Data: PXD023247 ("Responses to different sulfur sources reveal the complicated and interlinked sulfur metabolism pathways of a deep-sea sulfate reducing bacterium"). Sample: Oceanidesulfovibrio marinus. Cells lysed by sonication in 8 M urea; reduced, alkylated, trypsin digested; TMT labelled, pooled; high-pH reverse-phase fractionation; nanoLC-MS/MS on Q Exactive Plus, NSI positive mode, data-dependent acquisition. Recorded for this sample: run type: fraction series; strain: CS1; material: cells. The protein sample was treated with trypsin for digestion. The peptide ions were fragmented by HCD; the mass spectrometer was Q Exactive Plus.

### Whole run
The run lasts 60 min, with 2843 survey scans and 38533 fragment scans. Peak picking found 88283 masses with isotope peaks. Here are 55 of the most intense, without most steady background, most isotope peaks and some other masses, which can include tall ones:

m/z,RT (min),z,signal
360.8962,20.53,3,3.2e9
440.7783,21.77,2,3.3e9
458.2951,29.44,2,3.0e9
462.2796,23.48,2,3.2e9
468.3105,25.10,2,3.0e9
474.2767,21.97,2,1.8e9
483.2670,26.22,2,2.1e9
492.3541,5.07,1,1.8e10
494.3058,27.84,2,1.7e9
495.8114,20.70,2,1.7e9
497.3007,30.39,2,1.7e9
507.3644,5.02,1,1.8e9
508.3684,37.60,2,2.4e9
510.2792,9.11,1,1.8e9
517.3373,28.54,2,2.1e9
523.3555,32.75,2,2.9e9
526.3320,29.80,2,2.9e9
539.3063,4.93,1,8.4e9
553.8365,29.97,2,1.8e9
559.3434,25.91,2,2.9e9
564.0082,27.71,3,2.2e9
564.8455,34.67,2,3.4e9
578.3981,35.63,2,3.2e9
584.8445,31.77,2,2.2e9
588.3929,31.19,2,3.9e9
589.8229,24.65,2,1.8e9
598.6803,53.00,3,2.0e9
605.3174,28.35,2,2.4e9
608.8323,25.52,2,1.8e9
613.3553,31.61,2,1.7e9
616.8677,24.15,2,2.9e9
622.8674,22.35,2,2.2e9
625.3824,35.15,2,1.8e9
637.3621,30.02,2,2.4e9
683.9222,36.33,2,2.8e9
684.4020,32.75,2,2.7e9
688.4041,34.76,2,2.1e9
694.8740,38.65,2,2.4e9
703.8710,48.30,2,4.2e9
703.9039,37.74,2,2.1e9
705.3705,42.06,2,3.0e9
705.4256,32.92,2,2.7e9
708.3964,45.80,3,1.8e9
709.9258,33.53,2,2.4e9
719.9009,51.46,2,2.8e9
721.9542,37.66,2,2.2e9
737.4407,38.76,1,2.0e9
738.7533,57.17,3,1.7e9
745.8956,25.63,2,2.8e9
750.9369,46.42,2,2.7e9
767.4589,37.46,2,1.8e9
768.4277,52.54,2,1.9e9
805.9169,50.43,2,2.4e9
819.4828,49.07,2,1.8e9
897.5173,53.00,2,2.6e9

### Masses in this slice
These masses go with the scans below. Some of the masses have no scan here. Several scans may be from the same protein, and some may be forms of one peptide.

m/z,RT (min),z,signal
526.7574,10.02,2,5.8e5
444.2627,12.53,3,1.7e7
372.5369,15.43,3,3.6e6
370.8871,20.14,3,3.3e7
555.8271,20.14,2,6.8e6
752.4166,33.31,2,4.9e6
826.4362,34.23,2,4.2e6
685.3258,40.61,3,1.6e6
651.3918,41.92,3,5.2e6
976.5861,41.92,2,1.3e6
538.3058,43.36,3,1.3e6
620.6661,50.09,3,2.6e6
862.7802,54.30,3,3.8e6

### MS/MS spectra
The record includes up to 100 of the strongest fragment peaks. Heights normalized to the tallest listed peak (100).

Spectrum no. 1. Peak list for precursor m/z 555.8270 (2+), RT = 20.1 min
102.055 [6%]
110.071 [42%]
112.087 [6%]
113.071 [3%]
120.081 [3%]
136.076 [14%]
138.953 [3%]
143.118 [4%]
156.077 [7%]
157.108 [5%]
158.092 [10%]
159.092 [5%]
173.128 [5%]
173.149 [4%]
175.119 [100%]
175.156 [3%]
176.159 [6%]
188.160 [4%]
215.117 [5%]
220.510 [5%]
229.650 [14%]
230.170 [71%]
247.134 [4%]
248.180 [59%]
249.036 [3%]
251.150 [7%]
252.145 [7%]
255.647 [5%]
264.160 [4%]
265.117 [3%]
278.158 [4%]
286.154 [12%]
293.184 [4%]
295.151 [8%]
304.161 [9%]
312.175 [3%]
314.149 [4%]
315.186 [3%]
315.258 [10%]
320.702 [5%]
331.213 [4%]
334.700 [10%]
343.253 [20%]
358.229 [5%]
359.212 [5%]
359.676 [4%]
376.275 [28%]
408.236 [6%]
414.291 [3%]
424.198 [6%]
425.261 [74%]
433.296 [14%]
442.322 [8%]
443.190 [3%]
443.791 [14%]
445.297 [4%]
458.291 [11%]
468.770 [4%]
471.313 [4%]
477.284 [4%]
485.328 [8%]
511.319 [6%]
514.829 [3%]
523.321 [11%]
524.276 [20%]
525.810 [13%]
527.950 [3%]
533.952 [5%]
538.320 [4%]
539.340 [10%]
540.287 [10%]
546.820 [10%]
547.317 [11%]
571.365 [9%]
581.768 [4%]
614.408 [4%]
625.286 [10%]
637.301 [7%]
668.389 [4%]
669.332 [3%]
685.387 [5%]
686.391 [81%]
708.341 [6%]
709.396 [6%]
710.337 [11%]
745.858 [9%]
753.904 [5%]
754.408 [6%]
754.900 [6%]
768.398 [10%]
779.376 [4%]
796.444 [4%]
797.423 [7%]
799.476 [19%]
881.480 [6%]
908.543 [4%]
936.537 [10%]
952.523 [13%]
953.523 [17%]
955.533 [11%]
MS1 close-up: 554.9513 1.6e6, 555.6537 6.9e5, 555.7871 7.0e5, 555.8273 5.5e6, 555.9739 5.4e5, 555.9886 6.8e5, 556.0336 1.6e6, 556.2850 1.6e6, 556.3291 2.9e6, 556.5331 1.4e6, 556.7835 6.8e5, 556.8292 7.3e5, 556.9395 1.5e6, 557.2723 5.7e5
Possible identities:
1) [TMT6plex]-LVEDIHR (99%)
Peak labels: {"y1": 175.119, "b4": 686.391, "y3": 425.261, "cleaved tag": 230.170, "H immonium": 110.071, "b1": 343.253, "b5": 799.476, "p-NH3++": 547.317, "b6": 936.537, "a1": 315.258, "y6": 768.398, "y1-NH3": 158.092, "p-H2O++": 546.820, "y4": 540.287, "b3": 571.365, "b2": 442.322, "y2-NH3": 295.151, "internal-IH": 251.150, "E immonium": 102.055, "y3-NH3": 408.236, "R-NH3 immonium": 112.087, "y1-H2O": 157.108, "a6": 908.543, "b6++": 468.770, "y5": 669.332, "y2": 312.175}

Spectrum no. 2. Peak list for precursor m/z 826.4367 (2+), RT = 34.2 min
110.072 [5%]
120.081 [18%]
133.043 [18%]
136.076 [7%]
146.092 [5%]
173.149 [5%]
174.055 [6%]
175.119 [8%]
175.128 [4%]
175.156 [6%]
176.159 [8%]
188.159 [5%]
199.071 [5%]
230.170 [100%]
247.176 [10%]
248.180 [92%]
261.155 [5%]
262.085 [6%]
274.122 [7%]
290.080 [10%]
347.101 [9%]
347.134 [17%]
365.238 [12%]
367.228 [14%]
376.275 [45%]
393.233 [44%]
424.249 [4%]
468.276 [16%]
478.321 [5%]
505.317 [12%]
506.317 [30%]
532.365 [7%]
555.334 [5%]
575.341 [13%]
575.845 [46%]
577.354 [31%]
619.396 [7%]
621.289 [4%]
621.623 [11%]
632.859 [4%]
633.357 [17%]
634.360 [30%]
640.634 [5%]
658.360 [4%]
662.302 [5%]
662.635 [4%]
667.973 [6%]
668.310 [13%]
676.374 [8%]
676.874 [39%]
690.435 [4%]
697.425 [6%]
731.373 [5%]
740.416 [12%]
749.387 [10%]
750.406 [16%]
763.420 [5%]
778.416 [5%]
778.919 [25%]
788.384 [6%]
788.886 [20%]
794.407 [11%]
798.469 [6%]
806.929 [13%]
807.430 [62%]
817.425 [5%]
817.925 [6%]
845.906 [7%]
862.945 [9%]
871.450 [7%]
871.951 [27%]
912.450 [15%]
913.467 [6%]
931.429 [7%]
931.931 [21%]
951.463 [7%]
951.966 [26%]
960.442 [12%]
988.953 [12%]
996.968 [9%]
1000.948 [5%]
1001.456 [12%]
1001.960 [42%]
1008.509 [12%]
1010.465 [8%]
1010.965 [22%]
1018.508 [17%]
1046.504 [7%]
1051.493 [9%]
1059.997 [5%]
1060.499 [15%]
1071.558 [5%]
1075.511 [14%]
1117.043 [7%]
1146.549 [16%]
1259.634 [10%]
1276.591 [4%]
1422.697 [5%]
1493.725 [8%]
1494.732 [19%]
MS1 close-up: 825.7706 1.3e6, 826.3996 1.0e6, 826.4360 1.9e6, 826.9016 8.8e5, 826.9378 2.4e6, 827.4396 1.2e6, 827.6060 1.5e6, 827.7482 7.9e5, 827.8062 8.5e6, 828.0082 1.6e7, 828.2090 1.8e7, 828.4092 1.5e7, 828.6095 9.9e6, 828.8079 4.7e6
Possible identities:
1) [TMT6plex]-YLAYYDEEK[TMT6plex] (99%)
Peak labels: {"cleaved tag": 230.170, "y1": 376.275, "b1": 393.233, "b3": 577.354, "b2": 506.317, "y3": 634.360, "b6": 1018.508, "y7": 1146.549, "y5": 912.450, "y6": 1075.511, "y2": 505.317, "b4": 740.416, "a1": 365.238, "y8": 1259.634, "y4": 749.387, "Y immonium": 136.076, "p-NH3++": 817.925, "a2": 478.321, "y4-H2O": 731.373, "p-H2O++": 817.425, "b8": 1276.591}

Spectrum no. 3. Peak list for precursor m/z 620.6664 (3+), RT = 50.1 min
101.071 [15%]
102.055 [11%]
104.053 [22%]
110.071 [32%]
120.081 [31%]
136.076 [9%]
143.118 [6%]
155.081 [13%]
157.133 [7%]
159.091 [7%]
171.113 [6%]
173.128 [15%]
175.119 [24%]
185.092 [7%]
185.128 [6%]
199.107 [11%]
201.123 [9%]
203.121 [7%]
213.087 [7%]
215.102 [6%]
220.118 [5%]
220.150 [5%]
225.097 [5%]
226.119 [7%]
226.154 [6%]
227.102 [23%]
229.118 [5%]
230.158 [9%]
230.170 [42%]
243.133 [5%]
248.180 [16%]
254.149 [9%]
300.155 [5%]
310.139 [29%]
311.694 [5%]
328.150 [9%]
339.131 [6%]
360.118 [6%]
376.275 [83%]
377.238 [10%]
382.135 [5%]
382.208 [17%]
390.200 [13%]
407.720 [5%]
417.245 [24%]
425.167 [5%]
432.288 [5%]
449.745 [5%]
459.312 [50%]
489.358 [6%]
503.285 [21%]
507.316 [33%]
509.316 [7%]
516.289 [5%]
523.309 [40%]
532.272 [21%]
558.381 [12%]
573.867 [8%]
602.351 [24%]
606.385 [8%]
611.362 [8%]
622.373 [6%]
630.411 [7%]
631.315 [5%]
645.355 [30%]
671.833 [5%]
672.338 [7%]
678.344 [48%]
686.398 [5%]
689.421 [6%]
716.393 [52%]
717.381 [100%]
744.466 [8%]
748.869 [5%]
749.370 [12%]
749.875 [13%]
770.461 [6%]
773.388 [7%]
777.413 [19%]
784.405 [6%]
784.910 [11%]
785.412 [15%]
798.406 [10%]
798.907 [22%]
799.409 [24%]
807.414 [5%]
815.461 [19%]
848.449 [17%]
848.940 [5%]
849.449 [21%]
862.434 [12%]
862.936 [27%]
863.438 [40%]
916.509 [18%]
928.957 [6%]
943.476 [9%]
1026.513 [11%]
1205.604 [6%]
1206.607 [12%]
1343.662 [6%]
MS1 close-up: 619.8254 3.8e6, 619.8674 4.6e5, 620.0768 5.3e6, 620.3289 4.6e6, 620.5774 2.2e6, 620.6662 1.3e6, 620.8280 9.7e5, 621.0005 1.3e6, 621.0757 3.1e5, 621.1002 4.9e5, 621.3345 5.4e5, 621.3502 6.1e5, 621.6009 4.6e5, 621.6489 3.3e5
Possible identities:
1) [TMT6plex]-C[Carbamidomethyl]LVDPETVALDLER isolated at M+1 (99%)
Peak labels: {"b4": 717.381, "y6": 716.393, "cleaved tag": 230.170, "y5": 645.355, "internal-PET-H2O": 310.139, "y1": 175.119, "y3": 417.245, "b3": 602.351, "b2": 503.285, "y4": 532.272, "y7": 815.461, "y8": 916.509, "b1": 390.200, "b7-H2O": 1026.513, "E immonium": 102.055, "b6": 943.476, "internal-PET": 328.150, "internal-ALD": 300.155}

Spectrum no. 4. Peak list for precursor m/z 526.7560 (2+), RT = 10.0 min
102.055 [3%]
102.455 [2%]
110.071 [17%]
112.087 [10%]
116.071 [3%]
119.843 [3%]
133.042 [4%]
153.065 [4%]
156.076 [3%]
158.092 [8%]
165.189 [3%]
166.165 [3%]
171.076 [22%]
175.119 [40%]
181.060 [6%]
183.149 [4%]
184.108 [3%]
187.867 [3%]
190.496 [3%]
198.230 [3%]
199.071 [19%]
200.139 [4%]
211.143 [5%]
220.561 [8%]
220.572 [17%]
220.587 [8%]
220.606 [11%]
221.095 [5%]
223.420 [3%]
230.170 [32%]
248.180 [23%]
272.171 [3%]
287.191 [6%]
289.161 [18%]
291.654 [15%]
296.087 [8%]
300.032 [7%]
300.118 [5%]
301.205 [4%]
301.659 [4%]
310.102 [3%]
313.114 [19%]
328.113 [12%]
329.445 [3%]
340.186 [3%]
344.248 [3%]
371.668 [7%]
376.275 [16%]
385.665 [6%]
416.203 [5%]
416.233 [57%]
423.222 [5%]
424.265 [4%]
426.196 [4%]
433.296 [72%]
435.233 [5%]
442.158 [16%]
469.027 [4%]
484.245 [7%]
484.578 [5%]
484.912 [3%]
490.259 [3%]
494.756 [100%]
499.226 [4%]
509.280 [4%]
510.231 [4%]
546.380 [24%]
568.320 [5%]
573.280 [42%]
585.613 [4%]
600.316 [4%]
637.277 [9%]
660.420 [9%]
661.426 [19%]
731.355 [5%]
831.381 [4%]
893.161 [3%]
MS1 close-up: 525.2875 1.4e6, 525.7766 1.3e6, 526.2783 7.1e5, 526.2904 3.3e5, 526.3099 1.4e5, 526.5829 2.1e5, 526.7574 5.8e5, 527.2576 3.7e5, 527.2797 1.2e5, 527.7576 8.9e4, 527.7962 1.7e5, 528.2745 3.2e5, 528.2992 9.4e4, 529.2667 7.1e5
Possible identities:
1) [TMT6plex]-ADPSMM[Oxidation]R (85%)
2) [TMT6plex]-ADPSM[Oxidation]MR (5%)
Peak labels for the leading candidate: {"p-CH4SO++": 494.756, "b2": 416.233, "y5-CH4SO": 573.280, "y1": 175.119, "cleaved tag": 230.170, "R-NH3 immonium": 112.087, "y5": 637.277, "y1-NH3": 158.092, "b5": 731.355, "b4": 600.316, "b1": 301.205}

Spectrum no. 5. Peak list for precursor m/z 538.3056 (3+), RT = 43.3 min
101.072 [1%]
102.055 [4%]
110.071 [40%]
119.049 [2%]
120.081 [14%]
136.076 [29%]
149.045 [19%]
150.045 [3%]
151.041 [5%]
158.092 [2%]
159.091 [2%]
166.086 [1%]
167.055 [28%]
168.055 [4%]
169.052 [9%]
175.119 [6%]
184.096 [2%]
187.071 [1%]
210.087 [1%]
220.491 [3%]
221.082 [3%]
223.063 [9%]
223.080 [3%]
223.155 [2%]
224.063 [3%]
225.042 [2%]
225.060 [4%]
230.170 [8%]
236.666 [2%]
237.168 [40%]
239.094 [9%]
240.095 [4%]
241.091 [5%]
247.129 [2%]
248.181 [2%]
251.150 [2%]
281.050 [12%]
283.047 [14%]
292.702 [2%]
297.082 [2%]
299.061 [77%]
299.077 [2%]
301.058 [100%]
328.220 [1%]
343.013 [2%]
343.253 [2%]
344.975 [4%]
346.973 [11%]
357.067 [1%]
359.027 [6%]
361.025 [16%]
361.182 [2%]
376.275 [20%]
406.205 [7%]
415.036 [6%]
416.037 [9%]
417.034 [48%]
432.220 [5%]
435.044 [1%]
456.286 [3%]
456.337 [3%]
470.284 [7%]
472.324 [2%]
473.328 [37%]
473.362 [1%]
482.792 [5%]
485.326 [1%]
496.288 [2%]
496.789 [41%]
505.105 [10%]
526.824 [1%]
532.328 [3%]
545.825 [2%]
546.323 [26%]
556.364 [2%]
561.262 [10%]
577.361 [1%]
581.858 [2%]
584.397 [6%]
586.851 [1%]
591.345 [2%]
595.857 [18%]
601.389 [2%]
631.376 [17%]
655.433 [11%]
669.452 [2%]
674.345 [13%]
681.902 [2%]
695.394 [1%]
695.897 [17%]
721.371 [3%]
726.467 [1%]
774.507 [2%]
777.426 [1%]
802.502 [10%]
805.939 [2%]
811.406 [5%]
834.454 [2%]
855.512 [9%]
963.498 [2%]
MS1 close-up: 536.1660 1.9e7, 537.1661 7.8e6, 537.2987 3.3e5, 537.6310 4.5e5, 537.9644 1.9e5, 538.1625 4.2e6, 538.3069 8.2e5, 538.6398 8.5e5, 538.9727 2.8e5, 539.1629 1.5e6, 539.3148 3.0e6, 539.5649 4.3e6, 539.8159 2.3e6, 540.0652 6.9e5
Possible identities:
1) [TMT6plex]-LLQAFHLEAGER (99%)
Peak labels: {"H immonium": 110.071, "F immonium": 120.081, "y6": 674.345, "b4": 655.433, "b5": 802.502, "y5": 561.262, "cleaved tag": 230.170, "y7++": 406.205, "b6++": 470.284, "y1": 175.119, "b3": 584.397, "y7": 811.406, "y4": 432.220, "E immonium": 102.055, "b2": 456.337, "b1": 343.253, "y3": 361.182, "b8++": 591.345, "a5": 774.507, "y1-NH3": 158.092, "b7++": 526.824, "Q immonium": 101.072}

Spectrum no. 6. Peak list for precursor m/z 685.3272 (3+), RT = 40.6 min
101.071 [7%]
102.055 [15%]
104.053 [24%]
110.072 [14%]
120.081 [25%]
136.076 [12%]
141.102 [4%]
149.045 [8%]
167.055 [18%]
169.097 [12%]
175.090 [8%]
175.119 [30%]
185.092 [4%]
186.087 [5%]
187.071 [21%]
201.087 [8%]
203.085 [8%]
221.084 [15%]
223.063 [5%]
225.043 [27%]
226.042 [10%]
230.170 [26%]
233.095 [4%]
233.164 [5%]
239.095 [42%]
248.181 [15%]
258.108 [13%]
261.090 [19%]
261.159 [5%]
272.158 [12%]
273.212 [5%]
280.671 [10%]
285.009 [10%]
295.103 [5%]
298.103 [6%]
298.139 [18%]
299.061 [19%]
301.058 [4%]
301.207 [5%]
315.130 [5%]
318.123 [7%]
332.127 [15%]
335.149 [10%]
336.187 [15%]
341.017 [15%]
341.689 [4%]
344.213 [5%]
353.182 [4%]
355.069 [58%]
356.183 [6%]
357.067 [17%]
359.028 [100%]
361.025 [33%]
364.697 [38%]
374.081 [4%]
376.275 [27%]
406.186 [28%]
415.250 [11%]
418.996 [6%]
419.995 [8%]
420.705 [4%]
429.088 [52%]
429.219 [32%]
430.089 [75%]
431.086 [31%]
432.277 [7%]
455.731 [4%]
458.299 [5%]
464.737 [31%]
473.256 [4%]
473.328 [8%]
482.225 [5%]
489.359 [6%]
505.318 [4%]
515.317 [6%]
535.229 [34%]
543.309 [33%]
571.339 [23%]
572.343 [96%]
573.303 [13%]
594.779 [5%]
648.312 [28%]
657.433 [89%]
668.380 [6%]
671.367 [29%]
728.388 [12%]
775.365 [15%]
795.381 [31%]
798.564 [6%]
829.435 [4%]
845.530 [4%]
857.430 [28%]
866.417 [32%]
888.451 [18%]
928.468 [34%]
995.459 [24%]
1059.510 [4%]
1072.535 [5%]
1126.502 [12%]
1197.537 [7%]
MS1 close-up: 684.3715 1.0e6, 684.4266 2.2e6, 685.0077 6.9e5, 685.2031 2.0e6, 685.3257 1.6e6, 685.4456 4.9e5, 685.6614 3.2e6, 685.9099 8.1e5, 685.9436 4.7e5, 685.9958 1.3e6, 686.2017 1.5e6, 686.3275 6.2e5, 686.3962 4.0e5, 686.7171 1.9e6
Possible identities:
1) [TMT6plex]-AGGQQGEAMEAFLEAC[Carbamidomethyl]R (99%)
Peak labels: {"y4": 535.229, "b8": 928.468, "b4": 543.309, "y7": 866.417, "y6": 795.381, "y1": 175.119, "b5": 671.367, "y3": 406.186, "y5": 648.312, "b7": 857.430, "cleaved tag": 230.170, "F immonium": 120.081, "y8": 995.459, "M immonium": 104.053, "E immonium": 102.055, "internal-EAM": 332.127, "internal-GEA": 258.108, "y9": 1126.502, "b6": 728.388, "b3": 415.250, "y2": 335.149, "Q immonium": 101.071, "y10": 1197.537, "y2-NH3": 318.123, "a4": 515.317, "b1": 301.207, "a1": 273.212, "internal-QGE": 315.130, "b9": 1059.510, "a7": 829.435}

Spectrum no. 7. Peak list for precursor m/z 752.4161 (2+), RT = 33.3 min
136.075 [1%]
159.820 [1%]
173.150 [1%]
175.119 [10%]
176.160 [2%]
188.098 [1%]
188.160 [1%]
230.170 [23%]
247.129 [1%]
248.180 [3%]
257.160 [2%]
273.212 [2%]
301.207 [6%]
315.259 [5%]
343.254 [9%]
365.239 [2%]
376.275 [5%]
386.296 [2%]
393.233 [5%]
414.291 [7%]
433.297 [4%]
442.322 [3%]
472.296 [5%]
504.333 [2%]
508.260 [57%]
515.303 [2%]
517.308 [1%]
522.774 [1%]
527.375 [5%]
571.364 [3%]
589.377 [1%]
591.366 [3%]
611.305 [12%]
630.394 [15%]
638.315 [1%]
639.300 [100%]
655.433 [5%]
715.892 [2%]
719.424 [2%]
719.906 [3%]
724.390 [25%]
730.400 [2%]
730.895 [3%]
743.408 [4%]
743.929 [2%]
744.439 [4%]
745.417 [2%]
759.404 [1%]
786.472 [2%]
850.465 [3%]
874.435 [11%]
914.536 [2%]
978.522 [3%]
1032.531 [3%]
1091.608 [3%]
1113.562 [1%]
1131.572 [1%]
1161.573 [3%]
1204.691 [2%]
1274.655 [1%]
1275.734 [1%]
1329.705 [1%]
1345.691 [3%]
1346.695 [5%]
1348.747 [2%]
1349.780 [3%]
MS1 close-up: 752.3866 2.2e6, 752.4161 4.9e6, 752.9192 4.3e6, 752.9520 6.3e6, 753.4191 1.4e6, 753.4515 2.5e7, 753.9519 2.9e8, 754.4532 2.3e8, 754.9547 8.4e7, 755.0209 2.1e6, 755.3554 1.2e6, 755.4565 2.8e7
Possible identities:
1) [TMT6plex]-IEGTEDLGSVVR (99%)
Peak labels: {"y10-NH3++": 508.260, "cleaved tag": 230.170, "y6": 630.394, "b6": 874.435, "y1": 175.119, "b1": 343.254, "a1": 315.259, "b2": 472.296, "p-H2O++": 743.408, "y11": 1161.573, "y10": 1032.531, "y2-NH3": 257.160, "y7": 745.417, "b9": 1131.572, "b11": 1329.705, "b9-H2O": 1113.562, "b5": 759.404, "y5": 517.308}
Probable second peptide in the scan: [TMT6plex]-AILQMQSAGK[TMT6plex]/2 at m/z 752.95, with y1 376.275, b2 414.291, y2 433.297, y3 504.333, b3 527.375, y4 591.366, b4 655.433, y5 719.424, b5 786.472, y6 850.465, b6 914.536, y7 978.522, y8 1091.608, y9 1204.691

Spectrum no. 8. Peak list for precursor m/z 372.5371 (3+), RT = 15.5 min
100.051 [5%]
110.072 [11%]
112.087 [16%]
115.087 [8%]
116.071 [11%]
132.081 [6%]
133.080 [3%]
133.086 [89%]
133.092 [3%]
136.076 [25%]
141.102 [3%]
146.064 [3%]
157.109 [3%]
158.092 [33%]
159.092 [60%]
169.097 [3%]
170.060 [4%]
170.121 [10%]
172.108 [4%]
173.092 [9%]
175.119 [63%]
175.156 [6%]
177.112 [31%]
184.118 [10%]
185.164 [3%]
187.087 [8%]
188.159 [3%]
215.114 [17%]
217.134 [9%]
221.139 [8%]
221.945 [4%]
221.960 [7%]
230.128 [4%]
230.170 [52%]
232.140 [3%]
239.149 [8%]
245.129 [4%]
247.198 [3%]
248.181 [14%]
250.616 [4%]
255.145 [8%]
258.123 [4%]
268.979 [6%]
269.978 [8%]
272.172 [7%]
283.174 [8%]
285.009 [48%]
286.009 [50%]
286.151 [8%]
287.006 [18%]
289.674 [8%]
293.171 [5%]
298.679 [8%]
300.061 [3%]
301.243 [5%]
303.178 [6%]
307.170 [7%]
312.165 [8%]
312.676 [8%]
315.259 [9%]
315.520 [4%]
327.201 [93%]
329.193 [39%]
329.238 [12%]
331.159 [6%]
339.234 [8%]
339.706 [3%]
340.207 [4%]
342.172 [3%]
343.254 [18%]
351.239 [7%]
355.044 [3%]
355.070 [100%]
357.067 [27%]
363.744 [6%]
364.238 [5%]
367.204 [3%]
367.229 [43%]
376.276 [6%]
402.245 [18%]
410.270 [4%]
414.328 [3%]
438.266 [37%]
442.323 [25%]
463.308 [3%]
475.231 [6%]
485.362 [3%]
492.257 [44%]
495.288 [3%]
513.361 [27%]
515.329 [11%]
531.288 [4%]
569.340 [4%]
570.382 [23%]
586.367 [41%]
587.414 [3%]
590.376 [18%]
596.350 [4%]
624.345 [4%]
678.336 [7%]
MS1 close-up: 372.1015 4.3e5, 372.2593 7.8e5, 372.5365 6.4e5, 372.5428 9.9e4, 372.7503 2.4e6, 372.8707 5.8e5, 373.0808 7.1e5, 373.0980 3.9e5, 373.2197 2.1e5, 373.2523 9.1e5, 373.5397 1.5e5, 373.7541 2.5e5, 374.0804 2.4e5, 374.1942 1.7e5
Possible identities: no confident match

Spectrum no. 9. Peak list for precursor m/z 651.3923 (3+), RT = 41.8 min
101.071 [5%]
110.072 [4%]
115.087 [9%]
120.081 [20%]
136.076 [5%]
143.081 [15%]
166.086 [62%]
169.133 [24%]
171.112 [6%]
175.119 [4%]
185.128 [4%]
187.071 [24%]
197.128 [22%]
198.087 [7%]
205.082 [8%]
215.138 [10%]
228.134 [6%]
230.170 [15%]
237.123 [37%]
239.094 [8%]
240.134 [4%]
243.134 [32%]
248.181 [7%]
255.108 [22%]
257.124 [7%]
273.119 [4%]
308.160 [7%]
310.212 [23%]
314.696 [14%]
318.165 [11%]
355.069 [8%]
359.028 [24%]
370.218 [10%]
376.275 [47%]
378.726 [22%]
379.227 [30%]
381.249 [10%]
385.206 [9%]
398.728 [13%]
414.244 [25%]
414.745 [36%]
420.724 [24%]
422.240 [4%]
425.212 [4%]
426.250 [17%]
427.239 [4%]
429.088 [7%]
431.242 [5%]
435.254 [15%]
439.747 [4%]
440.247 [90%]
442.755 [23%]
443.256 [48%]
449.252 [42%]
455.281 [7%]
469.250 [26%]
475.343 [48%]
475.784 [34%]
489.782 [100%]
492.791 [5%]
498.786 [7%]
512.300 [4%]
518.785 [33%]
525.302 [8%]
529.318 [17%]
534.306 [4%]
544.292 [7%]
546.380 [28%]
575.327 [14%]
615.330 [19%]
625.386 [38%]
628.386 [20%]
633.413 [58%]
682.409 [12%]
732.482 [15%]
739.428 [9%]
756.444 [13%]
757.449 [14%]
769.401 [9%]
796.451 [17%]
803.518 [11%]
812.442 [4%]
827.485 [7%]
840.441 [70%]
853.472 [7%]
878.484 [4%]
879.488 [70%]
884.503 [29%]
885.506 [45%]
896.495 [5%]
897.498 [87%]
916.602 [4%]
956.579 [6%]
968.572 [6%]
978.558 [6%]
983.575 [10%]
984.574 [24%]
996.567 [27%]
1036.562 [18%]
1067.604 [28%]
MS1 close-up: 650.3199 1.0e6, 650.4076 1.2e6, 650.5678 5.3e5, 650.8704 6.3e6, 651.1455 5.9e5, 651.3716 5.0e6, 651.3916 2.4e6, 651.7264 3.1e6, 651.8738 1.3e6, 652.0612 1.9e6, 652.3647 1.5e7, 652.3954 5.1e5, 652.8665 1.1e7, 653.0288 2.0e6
Possible identities:
1) [TMT6plex]-QADAPGAPVLAVSAVK[TMT6plex] (99%)
Peak labels: {"b7": 840.441, "y4": 633.413, "y2": 475.343, "y1": 376.275, "y3": 546.380, "b4": 615.330, "b9": 1036.562, "y5": 732.482, "cleaved tag": 230.170, "y6": 803.518, "b6": 769.401, "b3": 544.292, "Q immonium": 101.071, "a7": 812.442, "y7": 916.602}
Probable second peptide in the scan: [TMT6plex]-DALVQAGVLEG/2 at m/z 650.87, with y2 205.082, y3 318.165, b3 529.318, b4 628.386, b5 756.444, b6 827.485, b7 884.503, y9 885.506, b8 983.575

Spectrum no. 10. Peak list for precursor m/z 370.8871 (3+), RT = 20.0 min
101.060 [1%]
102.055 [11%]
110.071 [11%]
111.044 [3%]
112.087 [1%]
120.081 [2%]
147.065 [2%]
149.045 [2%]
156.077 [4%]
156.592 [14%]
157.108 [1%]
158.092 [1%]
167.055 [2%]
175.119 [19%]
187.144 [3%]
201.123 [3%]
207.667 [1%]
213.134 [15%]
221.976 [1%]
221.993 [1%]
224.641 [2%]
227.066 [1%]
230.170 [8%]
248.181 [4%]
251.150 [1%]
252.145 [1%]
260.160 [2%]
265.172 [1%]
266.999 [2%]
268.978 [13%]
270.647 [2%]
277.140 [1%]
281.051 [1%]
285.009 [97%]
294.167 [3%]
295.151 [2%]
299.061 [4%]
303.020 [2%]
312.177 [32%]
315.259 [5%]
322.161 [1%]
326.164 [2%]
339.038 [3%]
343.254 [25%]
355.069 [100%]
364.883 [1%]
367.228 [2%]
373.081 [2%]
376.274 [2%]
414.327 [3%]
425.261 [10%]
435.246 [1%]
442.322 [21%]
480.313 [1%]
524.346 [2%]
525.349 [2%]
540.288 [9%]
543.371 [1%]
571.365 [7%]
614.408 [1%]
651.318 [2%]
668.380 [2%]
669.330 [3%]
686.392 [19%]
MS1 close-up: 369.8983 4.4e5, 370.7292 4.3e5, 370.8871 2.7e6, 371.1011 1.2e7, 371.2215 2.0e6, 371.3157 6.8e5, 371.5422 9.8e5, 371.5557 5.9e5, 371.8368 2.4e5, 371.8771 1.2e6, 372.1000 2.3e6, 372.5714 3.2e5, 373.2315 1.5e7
The same neutral mass as scan 1, at another charge and at about the same time. Shared peaks include that scan's b2, b3, b4, y1, y2, y3, y4 and y5.
Possible identities:
1) [TMT6plex]-LVEDIHR (99%)
Peak labels: {"y2": 312.177, "b1": 343.254, "b2": 442.322, "b4": 686.392, "y1": 175.119, "y3++": 213.134, "y2++": 156.592, "E immonium": 102.055, "H immonium": 110.071, "y3": 425.261, "y4": 540.288, "cleaved tag": 230.170, "b3": 571.365, "a1": 315.259, "y2-H2O": 294.167, "y5": 669.330, "a2": 414.327, "y5-H2O++": 326.164, "y5-H2O": 651.318, "y2-NH3": 295.151, "y4++": 270.647, "b4-H2O": 668.380, "y1-NH3": 158.092, "p-H2O+++": 364.883, "R-NH3 immonium": 112.087, "y1-H2O": 157.108, "internal-IH": 251.150, "a3": 543.371}

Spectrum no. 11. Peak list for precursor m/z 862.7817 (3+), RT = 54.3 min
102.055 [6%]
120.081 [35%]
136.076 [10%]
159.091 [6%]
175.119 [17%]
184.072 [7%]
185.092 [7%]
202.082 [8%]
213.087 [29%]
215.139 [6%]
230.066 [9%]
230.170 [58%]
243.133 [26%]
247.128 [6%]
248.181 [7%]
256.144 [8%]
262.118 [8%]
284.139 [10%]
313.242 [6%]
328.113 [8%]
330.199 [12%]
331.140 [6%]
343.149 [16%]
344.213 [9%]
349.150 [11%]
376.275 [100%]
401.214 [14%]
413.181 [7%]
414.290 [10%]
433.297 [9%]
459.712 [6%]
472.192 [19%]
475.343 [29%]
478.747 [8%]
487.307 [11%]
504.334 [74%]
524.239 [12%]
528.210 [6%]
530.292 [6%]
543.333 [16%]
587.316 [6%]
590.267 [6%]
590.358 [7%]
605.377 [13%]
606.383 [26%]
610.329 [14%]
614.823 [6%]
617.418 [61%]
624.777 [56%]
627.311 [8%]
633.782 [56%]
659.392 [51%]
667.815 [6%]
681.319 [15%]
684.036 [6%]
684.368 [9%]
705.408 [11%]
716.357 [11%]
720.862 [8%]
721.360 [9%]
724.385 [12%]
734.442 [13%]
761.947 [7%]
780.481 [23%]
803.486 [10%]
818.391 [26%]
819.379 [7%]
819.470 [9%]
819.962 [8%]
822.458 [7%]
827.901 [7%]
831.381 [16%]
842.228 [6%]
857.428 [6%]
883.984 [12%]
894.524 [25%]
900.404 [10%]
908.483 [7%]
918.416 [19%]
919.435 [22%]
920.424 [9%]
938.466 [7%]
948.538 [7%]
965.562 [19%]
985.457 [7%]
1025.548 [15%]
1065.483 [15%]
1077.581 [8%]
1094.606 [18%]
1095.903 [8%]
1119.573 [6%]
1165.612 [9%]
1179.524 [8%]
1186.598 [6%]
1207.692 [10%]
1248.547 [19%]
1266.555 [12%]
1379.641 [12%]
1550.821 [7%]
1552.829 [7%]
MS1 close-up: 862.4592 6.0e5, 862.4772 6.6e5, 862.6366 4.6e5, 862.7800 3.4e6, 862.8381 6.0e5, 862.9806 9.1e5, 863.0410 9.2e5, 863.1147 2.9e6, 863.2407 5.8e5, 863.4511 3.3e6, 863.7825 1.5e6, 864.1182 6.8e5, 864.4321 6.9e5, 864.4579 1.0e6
Possible identities:
1) [TMT6plex]-NWGEDSFNSLLEANYLQK[TMT6plex] (99%)
Peak labels: {"y1": 376.275, "y2": 504.334, "y3": 617.418, "cleaved tag": 230.170, "F immonium": 120.081, "y5": 894.524, "y4": 780.481, "y6": 965.562, "b9-H2O": 1248.547, "b6": 918.416, "y7": 1094.606, "b5": 831.381, "b7": 1065.483, "b9": 1266.555, "b10": 1379.641, "y2-NH3": 487.307, "internal-SFN": 349.150, "b4": 716.357, "y8": 1207.692, "b6-H2O": 900.404, "Y immonium": 136.076, "b1": 344.213, "y7-NH3": 1077.581, "b8": 1179.524, "y6-NH3": 948.538, "b2": 530.292, "internal-SFN-H2O": 331.140, "E immonium": 102.055, "W immonium": 159.091, "b3": 587.316}

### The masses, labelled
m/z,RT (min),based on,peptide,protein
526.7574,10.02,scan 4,[TMT6plex]-ADPSMM[Oxidation]R (site uncertain),histidine kinase (A0ABX6NH97)
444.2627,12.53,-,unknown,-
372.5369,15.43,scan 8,unknown,-
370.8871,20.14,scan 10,[TMT6plex]-LVEDIHR,histidine kinase (A0ABX6NH97)
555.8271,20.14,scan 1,[TMT6plex]-LVEDIHR,histidine kinase (A0ABX6NH97)
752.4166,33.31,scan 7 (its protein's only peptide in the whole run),[TMT6plex]-IEGTEDLGSVVR,F-type H+-transporting ATPase subunit gamma (A0A6P1ZCM6) (rests on one peptide)
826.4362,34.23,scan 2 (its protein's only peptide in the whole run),[TMT6plex]-YLAYYDEEK[TMT6plex],Amino acid ABC transporter permease (A0ABX6NMH4) (rests on one peptide)
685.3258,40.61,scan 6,[TMT6plex]-AGGQQGEAMEAFLEAC[Carbamidomethyl]R,histidine kinase (A0ABX6NH97)
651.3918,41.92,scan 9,[TMT6plex]-QADAPGAPVLAVSAVK[TMT6plex],histidine kinase (A0ABX6NH97)
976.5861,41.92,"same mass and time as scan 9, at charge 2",[TMT6plex]-QADAPGAPVLAVSAVK[TMT6plex],histidine kinase (A0ABX6NH97)
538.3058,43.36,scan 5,[TMT6plex]-LLQAFHLEAGER,histidine kinase (A0ABX6NH97)
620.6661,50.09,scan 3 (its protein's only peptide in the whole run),[TMT6plex]-C[Carbamidomethyl]LVDPETVALDLER isolated at M+1,GAK system ATP-grasp enzyme (A0A6P1ZIP2) (rests on one peptide)
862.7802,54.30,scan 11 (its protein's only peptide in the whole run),[TMT6plex]-NWGEDSFNSLLEANYLQK[TMT6plex],SGNH/GDSL hydrolase family protein (A0A6P1ZFD4) (rests on one peptide)

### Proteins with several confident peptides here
- Scans 1, 4, 5, 6, 9 and 10: 5 peptides of histidine kinase (E8L03_09110, A0ABX6NH97). These scans cover residues 12-23, 53-59, 298-330 and 585-591 of its 831 residues.